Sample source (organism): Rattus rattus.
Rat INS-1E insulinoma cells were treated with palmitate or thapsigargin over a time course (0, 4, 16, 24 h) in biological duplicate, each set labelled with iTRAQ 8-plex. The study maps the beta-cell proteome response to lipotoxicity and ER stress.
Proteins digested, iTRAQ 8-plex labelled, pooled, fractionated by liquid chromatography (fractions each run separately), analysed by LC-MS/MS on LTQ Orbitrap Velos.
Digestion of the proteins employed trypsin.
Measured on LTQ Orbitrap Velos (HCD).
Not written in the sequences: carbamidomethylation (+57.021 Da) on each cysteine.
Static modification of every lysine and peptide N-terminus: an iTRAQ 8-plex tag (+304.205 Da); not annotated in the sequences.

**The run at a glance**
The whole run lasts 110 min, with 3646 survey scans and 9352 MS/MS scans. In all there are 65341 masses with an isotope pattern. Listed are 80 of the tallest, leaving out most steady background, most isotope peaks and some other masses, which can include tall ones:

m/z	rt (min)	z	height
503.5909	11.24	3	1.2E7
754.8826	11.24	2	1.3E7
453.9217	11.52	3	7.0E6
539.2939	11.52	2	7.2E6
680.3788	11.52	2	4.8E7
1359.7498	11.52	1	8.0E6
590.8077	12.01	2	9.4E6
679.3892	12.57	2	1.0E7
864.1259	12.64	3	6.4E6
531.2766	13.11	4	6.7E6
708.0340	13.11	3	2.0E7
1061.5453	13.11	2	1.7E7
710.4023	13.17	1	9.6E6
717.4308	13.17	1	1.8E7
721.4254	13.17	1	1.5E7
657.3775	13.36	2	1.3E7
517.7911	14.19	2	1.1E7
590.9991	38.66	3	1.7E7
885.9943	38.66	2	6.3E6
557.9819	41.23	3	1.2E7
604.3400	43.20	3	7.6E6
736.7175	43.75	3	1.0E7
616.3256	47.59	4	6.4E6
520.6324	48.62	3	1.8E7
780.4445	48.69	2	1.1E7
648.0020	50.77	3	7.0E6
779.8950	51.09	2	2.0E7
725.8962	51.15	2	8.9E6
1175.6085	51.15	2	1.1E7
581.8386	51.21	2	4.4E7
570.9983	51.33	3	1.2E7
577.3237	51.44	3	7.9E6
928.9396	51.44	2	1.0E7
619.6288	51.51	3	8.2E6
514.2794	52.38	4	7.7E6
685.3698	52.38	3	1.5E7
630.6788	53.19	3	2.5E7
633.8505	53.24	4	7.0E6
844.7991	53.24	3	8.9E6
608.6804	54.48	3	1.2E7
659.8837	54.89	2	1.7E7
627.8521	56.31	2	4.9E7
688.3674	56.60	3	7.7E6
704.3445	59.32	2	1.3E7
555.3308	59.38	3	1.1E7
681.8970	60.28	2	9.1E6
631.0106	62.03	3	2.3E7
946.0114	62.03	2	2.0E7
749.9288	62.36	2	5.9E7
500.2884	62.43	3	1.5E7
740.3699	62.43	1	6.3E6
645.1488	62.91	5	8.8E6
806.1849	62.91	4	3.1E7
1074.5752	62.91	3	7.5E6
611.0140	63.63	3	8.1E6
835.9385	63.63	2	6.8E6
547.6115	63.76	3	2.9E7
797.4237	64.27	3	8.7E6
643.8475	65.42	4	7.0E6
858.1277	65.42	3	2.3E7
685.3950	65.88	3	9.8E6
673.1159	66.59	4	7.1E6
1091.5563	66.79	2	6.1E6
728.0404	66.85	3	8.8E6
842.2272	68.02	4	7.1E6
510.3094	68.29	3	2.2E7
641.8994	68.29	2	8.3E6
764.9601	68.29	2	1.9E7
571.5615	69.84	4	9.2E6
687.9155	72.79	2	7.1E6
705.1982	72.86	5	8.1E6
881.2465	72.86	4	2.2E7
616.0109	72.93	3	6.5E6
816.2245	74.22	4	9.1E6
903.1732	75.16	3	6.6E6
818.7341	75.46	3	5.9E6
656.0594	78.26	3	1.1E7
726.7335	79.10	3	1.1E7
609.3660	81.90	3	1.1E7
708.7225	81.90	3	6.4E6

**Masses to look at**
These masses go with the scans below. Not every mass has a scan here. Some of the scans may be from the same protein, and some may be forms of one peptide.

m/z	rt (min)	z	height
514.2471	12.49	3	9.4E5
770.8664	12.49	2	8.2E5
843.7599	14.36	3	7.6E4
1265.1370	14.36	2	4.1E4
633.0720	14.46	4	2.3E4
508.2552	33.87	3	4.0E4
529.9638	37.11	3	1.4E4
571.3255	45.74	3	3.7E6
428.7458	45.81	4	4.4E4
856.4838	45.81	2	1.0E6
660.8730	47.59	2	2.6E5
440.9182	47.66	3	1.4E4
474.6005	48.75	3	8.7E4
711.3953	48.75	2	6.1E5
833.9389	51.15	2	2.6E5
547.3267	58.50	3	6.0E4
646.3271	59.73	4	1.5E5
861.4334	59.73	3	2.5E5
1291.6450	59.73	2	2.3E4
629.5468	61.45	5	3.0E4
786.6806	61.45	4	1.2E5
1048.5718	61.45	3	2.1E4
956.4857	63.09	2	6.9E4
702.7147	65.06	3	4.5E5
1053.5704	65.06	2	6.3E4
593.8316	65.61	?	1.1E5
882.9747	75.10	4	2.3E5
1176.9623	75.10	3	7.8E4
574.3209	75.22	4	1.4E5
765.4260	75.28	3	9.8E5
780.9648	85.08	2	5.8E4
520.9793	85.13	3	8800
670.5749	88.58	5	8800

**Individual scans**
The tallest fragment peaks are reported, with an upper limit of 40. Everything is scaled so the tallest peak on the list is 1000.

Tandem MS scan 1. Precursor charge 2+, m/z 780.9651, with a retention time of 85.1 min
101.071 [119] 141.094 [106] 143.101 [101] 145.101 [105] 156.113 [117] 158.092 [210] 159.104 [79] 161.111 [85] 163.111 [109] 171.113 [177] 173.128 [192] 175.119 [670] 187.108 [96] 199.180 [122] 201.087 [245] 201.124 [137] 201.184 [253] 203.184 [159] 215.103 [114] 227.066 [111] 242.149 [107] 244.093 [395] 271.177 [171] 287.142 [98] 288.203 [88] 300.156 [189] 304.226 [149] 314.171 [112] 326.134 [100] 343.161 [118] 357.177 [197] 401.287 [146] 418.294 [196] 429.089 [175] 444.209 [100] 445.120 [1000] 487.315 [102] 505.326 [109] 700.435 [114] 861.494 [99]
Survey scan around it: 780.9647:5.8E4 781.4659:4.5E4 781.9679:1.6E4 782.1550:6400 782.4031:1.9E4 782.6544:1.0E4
Annotation: y1 (175.12); y2 (288.20); y3 (401.29); y6 (700.44); b1 (418.29); b2 (505.33); b5 (861.49); y1-NH3 (158.09); y2-NH3 (271.18); b2-H2O (487.32); internal VAE (300.16); internal AEL (314.17); internal QDV (343.16); internal LQD (357.18); internal SLQD (444.21); Q immonium (101.07)
Top candidate: LSLQDVAELLR
Estimated confidence: firm
Source protein: Sirtuin 3 (Sirt3, A0A8I5XWT5, Rattus norvegicus)

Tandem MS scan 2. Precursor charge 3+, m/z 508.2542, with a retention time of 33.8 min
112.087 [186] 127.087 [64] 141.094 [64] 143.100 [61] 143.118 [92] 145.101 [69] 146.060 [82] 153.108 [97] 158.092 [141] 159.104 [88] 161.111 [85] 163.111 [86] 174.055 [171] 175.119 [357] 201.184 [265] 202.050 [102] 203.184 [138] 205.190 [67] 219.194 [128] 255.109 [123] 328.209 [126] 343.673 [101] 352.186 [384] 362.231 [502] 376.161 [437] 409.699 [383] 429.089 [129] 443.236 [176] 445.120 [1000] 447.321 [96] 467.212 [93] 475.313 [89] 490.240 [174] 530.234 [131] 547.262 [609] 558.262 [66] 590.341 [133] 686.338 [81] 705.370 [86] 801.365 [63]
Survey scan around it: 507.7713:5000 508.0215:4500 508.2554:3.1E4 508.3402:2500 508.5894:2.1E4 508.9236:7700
Annotation: y1 (175.12); y3 (490.24); y4 (547.26); y5^2 (352.19); y6^2 (409.70); y7^2 (467.21); b1 (362.23); b2 (475.31); b3 (590.34); b4 (705.37); y1-NH3 (158.09); y2-NH3 (376.16); y4-NH3 (530.23); y5-NH3 (686.34); y5-NH3^2 (343.67); y6-NH3 (801.37); a2 (447.32); R-NH3 immonium (112.09)
Top candidate: GLDDDRGPW[Dioxidation]R
Estimated confidence: good
Source protein: Eukaryotic translation initiation factor 3 subunit A (Eif3a, Q1JU68, Rattus norvegicus)

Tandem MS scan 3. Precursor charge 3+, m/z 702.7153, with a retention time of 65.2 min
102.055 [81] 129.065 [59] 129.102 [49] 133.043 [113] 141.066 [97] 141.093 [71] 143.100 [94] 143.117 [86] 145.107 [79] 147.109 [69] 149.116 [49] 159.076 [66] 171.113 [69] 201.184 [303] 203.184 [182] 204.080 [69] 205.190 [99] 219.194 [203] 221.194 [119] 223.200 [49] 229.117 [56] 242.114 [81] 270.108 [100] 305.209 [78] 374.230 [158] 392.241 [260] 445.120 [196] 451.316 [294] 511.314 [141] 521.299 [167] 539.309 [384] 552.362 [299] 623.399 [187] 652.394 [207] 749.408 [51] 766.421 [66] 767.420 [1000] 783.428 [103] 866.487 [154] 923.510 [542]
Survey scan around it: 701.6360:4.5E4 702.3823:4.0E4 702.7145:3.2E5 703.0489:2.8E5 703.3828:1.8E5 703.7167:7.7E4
Annotation: y1 (451.32); y2 (552.36); y3 (623.40); y4 (783.43); b1 (392.24); b2 (539.31); b3 (652.39); b4 (767.42); b5 (866.49); b6 (923.51); b2-H2O (521.30); b4-H2O (749.41); a2 (511.31); internal GT-H2O (141.07); internal GL-CO (143.12); internal GT (159.08); internal GL (171.11); internal ID (229.12); E immonium (102.06); C(cam) immonium (133.04); intact tag (305.21)
Top candidate: SFIDVGLGTECATK
Estimated confidence: firm
Source protein: A-kinase anchor protein 13 (Akap13, F1M3G7, Rattus norvegicus)

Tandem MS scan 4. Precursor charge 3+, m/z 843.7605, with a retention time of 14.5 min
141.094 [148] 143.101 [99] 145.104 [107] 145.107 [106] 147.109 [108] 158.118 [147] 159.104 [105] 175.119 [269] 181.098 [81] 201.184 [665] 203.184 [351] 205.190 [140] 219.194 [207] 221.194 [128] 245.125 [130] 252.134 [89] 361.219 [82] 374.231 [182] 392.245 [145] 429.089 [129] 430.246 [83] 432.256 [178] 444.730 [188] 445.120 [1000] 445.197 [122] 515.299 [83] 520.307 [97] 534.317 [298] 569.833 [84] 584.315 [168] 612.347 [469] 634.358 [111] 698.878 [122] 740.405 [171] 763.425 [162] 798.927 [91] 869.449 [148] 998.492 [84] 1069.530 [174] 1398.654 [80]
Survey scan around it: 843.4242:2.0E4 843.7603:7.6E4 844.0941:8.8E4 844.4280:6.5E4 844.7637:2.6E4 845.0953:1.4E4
Annotation: y1 (175.12); y3 (361.22); y4 (432.26); y16^2 (1069.53); b1 (392.25); b2 (520.31); b4^2 (534.32); b5^2 (569.83); b6^2 (634.36); b7^2 (698.88); b9^2 (798.93); y2-NH3 (245.13); y5-CH4SO (515.30); y6-CH4SO (612.35); y7-CH4SO (740.41); y8-CH4SO (869.45); y9-CH4SO (998.49); y13-CH4SO (1398.65)
Top candidate: SQKDAEEAEEQPM[Oxidation]AVSR
Estimated confidence: firm
Source protein: Condensin-2 complex subunit H2 (Ncaph2, Q4V8I2, Rattus norvegicus)

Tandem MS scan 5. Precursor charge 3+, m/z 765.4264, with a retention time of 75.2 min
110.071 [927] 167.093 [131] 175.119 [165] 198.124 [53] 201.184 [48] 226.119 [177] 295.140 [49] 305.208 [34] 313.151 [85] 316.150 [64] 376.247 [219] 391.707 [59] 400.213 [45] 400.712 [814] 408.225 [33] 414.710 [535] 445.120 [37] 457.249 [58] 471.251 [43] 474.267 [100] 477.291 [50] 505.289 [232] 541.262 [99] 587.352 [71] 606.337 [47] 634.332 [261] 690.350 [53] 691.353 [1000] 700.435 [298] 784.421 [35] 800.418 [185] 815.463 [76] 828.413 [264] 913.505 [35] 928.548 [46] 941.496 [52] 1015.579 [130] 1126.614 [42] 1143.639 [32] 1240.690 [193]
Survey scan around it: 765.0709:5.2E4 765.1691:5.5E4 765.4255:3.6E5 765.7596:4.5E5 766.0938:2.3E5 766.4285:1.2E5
Annotation: y1 (175.12); y4 (474.27); y5 (587.35); y6 (700.44); y7 (815.46); y8 (928.55); y9 (1015.58); y10 (1143.64); y11 (1240.69); b1 (376.25); b2 (505.29); b3 (634.33); b4 (691.35); b5 (828.41); b5^2 (414.71); b6 (941.50); b6^2 (471.25); y3-NH3 (400.21); y10-NH3 (1126.61); a2 (477.29); a3 (606.34); a5 (800.42); a6 (913.51); internal PQ-CO (198.12); internal PQ (226.12); internal PQS-H2O (295.14); internal PQS (313.15); internal SLD (316.15); internal PQSLD (541.26); H immonium (110.07); intact tag (305.21)
Top candidate: AEEGHLIPQSLDLIGLER
Estimated confidence: firm
Source protein: Tyrosyl-DNA phosphodiesterase 2 (Tdp2, Q3T1H5, Rattus norvegicus)

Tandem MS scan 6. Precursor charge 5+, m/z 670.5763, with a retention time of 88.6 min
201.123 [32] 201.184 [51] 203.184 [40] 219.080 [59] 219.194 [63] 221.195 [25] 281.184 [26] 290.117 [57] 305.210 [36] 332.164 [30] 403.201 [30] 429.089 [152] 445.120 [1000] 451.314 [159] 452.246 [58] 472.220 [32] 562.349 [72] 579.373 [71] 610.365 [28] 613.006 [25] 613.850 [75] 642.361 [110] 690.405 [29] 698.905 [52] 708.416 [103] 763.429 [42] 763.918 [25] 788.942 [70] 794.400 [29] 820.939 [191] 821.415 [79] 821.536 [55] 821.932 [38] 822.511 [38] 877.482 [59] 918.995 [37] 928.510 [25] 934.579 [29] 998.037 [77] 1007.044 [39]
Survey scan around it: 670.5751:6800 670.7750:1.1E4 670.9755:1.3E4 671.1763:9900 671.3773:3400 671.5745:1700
Annotation: y1 (451.31); y2 (579.37); y3 (708.42); y5 (934.58); b1 (452.25); b4 (794.40); b5^2 (613.85); b6^2 (642.36); b7^2 (698.91); b8^2 (763.43); b9^2 (820.94); b10^2 (877.48); b13^2 (1007.04); y2-NH3 (562.35); y3-H2O (690.41); b11-H2O^2 (919.00); b13-H2O^2 (998.04); internal AM[Oxidation]A (290.12); internal IAM[Oxidation] (332.16); internal IAM[Oxidation]A (403.20); intact tag (305.21)
Top candidate: M[Oxidation]LNDKGLEDITASIAM[Oxidation]AIIEQK
Estimated confidence: firm
Source protein: Gem (nuclear organelle) associated protein 4 (Gemin4, A0A8I5ZKZ5, Rattus norvegicus)

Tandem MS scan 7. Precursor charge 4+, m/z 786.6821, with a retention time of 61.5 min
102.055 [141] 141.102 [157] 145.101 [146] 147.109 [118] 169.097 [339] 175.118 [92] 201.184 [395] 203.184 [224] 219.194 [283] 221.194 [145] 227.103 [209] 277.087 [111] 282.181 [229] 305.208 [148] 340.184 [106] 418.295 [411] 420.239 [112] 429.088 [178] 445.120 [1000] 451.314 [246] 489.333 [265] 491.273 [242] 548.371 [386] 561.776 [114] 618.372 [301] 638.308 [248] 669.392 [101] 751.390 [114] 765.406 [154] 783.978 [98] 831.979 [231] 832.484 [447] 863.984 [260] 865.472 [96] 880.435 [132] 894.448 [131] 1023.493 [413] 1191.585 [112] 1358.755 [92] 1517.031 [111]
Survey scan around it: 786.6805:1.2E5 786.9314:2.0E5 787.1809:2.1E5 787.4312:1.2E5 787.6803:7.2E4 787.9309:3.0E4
Annotation: y1 (451.31); y3 (669.39); y10^2 (863.98); b1 (418.30); b2 (489.33); b3 (618.37); b4 (765.41); b5 (894.45); b6 (1023.49); b8 (1191.59); y10-CH4SO^2 (831.98); internal PAL (282.18); E immonium (102.06); intact tag (305.21); y10-CH4SO^2 isotope (832.48)
Top candidate: LAEM[Oxidation]EEPALLPGENIKDM[Oxidation]AK
Estimated confidence: firm
Source protein: Phosphatidylinositol-3,5-bisphosphate 3-phosphatase MTMR2 (Mtmr2, A6JN73, Rattus norvegicus)

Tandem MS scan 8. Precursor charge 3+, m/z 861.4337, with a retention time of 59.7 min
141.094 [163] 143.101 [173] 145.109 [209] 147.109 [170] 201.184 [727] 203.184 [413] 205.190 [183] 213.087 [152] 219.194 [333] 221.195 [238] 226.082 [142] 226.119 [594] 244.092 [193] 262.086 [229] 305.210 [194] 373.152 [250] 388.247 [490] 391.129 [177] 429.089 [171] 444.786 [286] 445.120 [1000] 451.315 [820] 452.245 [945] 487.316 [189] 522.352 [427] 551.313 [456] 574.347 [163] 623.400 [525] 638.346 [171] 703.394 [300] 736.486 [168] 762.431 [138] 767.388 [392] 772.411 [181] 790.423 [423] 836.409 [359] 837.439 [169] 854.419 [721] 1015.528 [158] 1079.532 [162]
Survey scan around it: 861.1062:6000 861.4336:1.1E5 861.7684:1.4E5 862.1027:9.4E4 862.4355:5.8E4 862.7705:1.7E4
Annotation: y1 (451.32); y2 (522.35); y3 (623.40); y4 (736.49); b1 (452.25); b2 (551.31); b3 (638.35); b4 (767.39); b5 (854.42); b7 (1079.53); b2-CH4SO (487.32); b3-CH4SO (574.35); b4-CH4SO (703.39); b5-CH4SO (790.42); b5-H2O (836.41); b7-CH4SO (1015.53); internal PQM[Oxidation] (373.15); internal M[Oxidation]NE (391.13); intact tag (305.21)
Top candidate: M[Oxidation]VSESPQM[Oxidation]NEFETLTAK
Estimated confidence: firm
Source protein: Kinesin-like protein KIF21A (Kif21a, D3ZCG2, Rattus norvegicus)

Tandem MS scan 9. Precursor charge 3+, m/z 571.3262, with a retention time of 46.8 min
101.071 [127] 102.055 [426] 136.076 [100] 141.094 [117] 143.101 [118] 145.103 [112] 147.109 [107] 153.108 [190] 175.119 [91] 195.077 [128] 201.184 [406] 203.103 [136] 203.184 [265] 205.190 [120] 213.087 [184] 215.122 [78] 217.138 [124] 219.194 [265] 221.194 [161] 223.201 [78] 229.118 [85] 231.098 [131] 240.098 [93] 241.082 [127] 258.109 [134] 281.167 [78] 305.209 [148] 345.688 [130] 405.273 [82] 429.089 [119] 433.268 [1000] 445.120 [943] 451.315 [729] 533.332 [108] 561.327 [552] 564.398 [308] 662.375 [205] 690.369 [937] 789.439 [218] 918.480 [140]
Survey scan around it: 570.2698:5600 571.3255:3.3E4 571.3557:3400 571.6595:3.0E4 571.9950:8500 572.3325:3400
Annotation: y1 (451.32); y2 (564.40); b1 (433.27); b2 (561.33); b3 (690.37); b4 (789.44); b5 (918.48); a1 (405.27); a2 (533.33); a3 (662.38); internal ET-CO (203.10); internal ET-H2O (213.09); internal EV (229.12); internal ET (231.10); internal QE-H2O (240.10); internal QE (258.11); Q immonium (101.07); E immonium (102.06); intact tag (305.21)
Top candidate: QQEVETELK
Estimated confidence: firm
Source protein: U1 small nuclear ribonucleoprotein 70 kDa (Snrnp70, F7FIU1, Rattus norvegicus)

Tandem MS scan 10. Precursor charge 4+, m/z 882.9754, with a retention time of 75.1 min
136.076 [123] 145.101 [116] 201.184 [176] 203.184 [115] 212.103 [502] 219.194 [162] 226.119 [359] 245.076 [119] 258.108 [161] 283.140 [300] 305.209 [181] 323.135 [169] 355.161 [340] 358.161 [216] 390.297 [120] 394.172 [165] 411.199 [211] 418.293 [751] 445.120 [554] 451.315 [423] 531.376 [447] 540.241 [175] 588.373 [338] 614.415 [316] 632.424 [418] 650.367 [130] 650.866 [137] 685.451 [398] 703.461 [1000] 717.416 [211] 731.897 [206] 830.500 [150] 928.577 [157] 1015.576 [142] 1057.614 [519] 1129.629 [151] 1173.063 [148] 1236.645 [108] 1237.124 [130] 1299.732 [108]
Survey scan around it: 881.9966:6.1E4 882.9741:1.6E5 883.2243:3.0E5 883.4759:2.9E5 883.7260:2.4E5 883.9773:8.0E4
Annotation: y1 (451.32); y2 (588.37); y3 (717.42); y4 (830.50); y6 (1015.58); y7 (1129.63); y9 (1299.73); y9^2 (650.37); y10^2 (731.90); y19^2 (1236.65); b1 (418.29); b2 (531.38); b3 (632.42); b4 (703.46); b6 (928.58); b7 (1057.61); b3-H2O (614.42); b4-H2O (685.45); a1 (390.30); internal PN (212.10); internal PQ (226.12); internal ED (245.08); internal QE (258.11); internal PNA (283.14); internal PQE (355.16); internal IED (358.16); internal PNAQ (411.20); internal PNAQE (540.24); Y immonium (136.08); intact tag (305.21); y9^2 isotope (650.87)
Top candidate: ILTAPQEPNAQEIEDIYGLNGQIEHK
Estimated confidence: firm
Source protein: Lipid droplet-associated hydrolase (Ldah, Q5HZX7, Rattus norvegicus)

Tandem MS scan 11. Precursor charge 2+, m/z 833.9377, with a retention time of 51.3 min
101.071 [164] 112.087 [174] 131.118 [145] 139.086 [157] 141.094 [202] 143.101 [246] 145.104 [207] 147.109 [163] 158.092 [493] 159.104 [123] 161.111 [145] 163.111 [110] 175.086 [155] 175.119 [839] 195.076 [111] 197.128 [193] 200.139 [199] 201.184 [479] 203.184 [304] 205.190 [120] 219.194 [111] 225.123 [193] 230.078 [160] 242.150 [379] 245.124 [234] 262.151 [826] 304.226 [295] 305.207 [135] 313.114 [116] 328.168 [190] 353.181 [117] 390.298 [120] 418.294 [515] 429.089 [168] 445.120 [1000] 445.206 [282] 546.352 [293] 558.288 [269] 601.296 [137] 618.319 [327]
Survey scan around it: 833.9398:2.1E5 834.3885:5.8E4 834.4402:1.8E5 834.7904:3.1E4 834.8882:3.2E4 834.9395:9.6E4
Annotation: y1 (175.12); y2 (262.15); y5 (618.32); b1 (418.29); b2 (546.35); y1-NH3 (158.09); y2-NH3 (245.12); y5-NH3 (601.30); a1 (390.30); Q immonium (101.07); R-NH3 immonium (112.09); intact tag (305.21)
Top candidate: LQLQM[Oxidation]DNLESR
Estimated confidence: firm
Source protein: Plexin-A1 (Plxna1, A0A8I6AGW9, Rattus norvegicus)

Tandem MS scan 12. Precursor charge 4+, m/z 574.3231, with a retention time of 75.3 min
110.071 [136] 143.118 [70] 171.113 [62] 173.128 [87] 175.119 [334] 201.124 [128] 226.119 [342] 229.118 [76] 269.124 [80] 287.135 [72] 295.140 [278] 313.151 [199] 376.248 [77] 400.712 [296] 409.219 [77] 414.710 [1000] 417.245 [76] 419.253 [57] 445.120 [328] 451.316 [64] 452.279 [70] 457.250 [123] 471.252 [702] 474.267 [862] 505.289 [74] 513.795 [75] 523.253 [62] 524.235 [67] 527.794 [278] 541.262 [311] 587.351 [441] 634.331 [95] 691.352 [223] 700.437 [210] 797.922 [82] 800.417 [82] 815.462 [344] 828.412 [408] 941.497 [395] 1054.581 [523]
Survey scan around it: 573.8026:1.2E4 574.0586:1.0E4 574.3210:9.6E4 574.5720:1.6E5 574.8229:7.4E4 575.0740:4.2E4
The same neutral mass as scan 5, at another charge and at about the same time. Recurring here: that scan's b5^2, b6, b6^2, y1, y4, y5, y6 and y7.
Annotation: y1 (175.12); y3 (417.25); y4 (474.27); y5 (587.35); y6 (700.44); y7 (815.46); b1 (376.25); b2 (505.29); b3 (634.33); b4 (691.35); b5 (828.41); b5^2 (414.71); b6 (941.50); b6^2 (471.25); b7 (1054.58); b7^2 (527.79); b12^2 (797.92); y2-NH3 (287.14); a5 (800.42); internal IG-CO (143.12); internal IG (171.11); internal SL-CO (173.13); internal SL (201.12); internal PQ (226.12); internal LD (229.12); internal PQS-H2O (295.14); internal PQS (313.15); internal LIPQ (452.28); internal PQSLD (541.26); H immonium (110.07)
Top candidate: AEEGHLIPQSLDLIGLER
Estimated confidence: firm
Source protein: Tyrosyl-DNA phosphodiesterase 2 (Tdp2, Q3T1H5, Rattus norvegicus)

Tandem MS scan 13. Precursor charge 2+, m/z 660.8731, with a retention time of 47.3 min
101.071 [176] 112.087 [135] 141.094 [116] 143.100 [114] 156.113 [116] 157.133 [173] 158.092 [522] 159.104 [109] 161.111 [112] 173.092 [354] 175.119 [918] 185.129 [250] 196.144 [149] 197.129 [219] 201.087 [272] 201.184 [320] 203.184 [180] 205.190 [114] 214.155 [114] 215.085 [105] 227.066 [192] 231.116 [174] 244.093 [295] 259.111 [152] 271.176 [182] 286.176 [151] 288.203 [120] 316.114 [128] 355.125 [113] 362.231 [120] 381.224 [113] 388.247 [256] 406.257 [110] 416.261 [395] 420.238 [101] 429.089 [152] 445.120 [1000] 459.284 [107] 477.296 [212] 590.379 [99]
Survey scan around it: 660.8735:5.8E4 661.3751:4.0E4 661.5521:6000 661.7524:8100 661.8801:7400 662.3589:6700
Annotation: y1 (175.12); y2 (288.20); y3 (416.26); b1 (406.26); b2 (477.30); b3 (590.38); y1-NH3 (158.09); y2-NH3 (271.18); b2-H2O (459.28); internal AED (316.11); Q immonium (101.07); R-NH3 immonium (112.09)
Top candidate: TALAEDQLR
Estimated confidence: firm
Source protein: GRIP and coiled-coil domain-containing protein 1 (Gcc1, A6IEA5, Rattus norvegicus)

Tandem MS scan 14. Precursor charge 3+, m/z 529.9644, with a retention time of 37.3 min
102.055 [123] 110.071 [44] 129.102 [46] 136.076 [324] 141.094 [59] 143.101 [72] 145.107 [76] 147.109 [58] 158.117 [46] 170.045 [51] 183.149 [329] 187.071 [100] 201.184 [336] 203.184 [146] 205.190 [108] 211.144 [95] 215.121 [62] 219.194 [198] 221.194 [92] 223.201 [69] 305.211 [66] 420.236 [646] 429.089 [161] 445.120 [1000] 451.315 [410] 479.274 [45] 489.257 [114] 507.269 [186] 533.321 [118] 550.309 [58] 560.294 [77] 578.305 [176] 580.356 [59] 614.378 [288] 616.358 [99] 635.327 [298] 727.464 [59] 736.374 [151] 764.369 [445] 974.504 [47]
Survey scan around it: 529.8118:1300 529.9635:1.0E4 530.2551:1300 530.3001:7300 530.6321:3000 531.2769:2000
Annotation: y1 (451.32); y2 (614.38); y3 (727.46); b1 (420.24); b2 (507.27); b3 (578.31); b4 (635.33); b5 (764.37); b7 (974.50); b2-H2O (489.26); b3-H2O (560.29); a2 (479.27); a3 (550.31); a5 (736.37); internal PL-CO (183.15); internal GE (187.07); internal PL (211.14); E immonium (102.06); Y immonium (136.08); intact tag (305.21)
Top candidate: DSAGEPLYK
Estimated confidence: firm
Source protein: Plexin-B2 (Plxnb2, A6K7K6, Rattus norvegicus)

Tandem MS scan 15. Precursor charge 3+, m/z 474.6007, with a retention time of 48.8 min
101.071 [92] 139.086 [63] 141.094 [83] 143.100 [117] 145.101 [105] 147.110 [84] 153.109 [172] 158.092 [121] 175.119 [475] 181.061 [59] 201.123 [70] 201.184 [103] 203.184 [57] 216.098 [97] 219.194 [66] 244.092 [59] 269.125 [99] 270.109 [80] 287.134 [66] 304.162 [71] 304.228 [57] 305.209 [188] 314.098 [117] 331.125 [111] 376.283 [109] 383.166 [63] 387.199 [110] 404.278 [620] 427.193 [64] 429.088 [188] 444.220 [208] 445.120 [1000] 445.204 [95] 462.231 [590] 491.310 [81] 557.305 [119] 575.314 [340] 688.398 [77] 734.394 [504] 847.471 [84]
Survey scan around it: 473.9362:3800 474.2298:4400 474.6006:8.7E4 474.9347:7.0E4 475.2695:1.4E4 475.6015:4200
Annotation: y1 (175.12); y2 (304.16); y4 (462.23); y5 (575.31); y6 (688.40); b1 (404.28); b2 (491.31); b4 (734.39); b5 (847.47); y1-NH3 (158.09); y2-NH3 (287.13); y3-H2O (387.20); y4-H2O (444.22); y4-NH3 (445.20); y5-H2O (557.31); a1 (376.28); internal SQ (216.10); internal QD (244.09); internal SQD (331.13); Q immonium (101.07); intact tag (305.21)
Top candidate: VSQDLIGTER
Estimated confidence: firm
Source protein: Inhibitor of nuclear factor kappa-B kinase-interacting protein (Ikbip, Q5EAJ6, Rattus norvegicus)

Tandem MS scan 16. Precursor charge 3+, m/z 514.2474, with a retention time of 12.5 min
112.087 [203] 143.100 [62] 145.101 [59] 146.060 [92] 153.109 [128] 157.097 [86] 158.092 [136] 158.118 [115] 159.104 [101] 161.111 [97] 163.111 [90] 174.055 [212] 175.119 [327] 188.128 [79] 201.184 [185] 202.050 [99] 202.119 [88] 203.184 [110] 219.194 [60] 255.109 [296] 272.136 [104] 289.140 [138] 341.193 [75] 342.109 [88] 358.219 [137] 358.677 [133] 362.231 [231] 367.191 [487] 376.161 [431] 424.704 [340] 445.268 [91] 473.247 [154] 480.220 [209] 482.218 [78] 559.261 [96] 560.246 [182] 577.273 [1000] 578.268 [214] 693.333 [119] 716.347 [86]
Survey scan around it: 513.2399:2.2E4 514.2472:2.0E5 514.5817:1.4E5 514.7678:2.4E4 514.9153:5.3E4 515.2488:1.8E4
Annotation: y1 (175.12); y3 (480.22); y4 (577.27); y4^2 (289.14); y5^2 (367.19); y6^2 (424.70); y7^2 (482.22); b1 (362.23); b4 (693.33); y1-NH3 (158.09); y2-NH3 (376.16); y4-H2O (559.26); y4-NH3 (560.25); y5-NH3 (716.35); y5-NH3^2 (358.68); b2-H2O (445.27); internal DR (272.14); internal RPS (341.19); R-NH3 immonium (112.09); y4 isotope (578.27)
Top candidate: GTDDDRPSW[Dioxidation]R
Estimated confidence: good
Source protein: Eukaryotic translation initiation factor 3 subunit A (Eif3a, Q1JU68, Rattus norvegicus)

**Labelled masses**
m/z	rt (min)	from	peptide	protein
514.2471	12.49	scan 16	GTDDDRPSW[Dioxidation]R	Eif3a
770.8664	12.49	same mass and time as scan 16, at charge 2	GTDDDRPSW[Dioxidation]R	Eif3a
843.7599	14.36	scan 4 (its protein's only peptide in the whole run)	SQKDAEEAEEQPM[Oxidation]AVSR	Ncaph2 (rests on one peptide)
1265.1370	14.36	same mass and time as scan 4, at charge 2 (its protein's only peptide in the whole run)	SQKDAEEAEEQPM[Oxidation]AVSR	Ncaph2 (rests on one peptide)
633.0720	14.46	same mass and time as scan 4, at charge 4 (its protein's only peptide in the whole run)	SQKDAEEAEEQPM[Oxidation]AVSR	Ncaph2 (rests on one peptide)
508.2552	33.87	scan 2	GLDDDRGPW[Dioxidation]R	Eif3a
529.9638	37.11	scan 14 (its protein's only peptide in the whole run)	DSAGEPLYK	Plxnb2 (rests on one peptide)
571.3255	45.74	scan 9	QQEVETELK	Snrnp70
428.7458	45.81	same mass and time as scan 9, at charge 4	QQEVETELK	Snrnp70
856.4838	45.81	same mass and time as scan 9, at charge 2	QQEVETELK	Snrnp70
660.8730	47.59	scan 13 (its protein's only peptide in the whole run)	TALAEDQLR	Gcc1 (rests on one peptide)
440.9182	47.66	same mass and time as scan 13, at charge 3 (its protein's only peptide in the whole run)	TALAEDQLR	Gcc1 (rests on one peptide)
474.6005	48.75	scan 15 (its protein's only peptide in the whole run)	VSQDLIGTER	Ikbip (rests on one peptide)
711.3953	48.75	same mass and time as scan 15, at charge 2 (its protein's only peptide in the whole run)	VSQDLIGTER	Ikbip (rests on one peptide)
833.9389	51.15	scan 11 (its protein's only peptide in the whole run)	LQLQM[Oxidation]DNLESR	Plxna1 (rests on one peptide)
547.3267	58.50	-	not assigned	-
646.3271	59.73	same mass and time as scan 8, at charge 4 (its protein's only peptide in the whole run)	M[Oxidation]VSESPQM[Oxidation]NEFETLTAK	Kif21a (rests on one peptide)
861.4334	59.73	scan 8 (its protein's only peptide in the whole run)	M[Oxidation]VSESPQM[Oxidation]NEFETLTAK	Kif21a (rests on one peptide)
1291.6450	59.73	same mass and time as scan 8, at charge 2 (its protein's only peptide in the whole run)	M[Oxidation]VSESPQM[Oxidation]NEFETLTAK	Kif21a (rests on one peptide)
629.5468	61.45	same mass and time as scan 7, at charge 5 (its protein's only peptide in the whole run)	LAEM[Oxidation]EEPALLPGENIKDM[Oxidation]AK	Mtmr2 (rests on one peptide)
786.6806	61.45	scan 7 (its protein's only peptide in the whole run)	LAEM[Oxidation]EEPALLPGENIKDM[Oxidation]AK	Mtmr2 (rests on one peptide)
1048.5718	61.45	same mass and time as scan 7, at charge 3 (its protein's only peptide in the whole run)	LAEM[Oxidation]EEPALLPGENIKDM[Oxidation]AK	Mtmr2 (rests on one peptide)
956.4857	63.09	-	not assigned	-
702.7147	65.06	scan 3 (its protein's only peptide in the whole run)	SFIDVGLGTECATK	Akap13 (rests on one peptide)
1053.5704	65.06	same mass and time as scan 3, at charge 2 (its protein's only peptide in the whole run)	SFIDVGLGTECATK	Akap13 (rests on one peptide)
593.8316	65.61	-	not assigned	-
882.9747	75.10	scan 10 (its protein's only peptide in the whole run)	ILTAPQEPNAQEIEDIYGLNGQIEHK	Ldah (rests on one peptide)
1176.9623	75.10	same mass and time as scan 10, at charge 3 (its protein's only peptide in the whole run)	ILTAPQEPNAQEIEDIYGLNGQIEHK	Ldah (rests on one peptide)
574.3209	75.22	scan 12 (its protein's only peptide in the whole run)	AEEGHLIPQSLDLIGLER	Tdp2 (rests on one peptide)
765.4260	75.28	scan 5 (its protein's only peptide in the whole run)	AEEGHLIPQSLDLIGLER	Tdp2 (rests on one peptide)
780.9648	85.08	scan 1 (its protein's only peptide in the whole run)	LSLQDVAELLR	Sirt3 (rests on one peptide)
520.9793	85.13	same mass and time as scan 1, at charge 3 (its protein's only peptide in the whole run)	LSLQDVAELLR	Sirt3 (rests on one peptide)
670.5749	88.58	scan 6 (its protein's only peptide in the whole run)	M[Oxidation]LNDKGLEDITASIAM[Oxidation]AIIEQK	Gemin4 (rests on one peptide)

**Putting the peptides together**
- Scans 2 and 16: 2 peptides of Eukaryotic translation initiation factor 3 subunit A (Eif3a, Q1JU68, Rattus norvegicus). These scans cover residues 981-990 and 1092-1101 of its 1354 residues.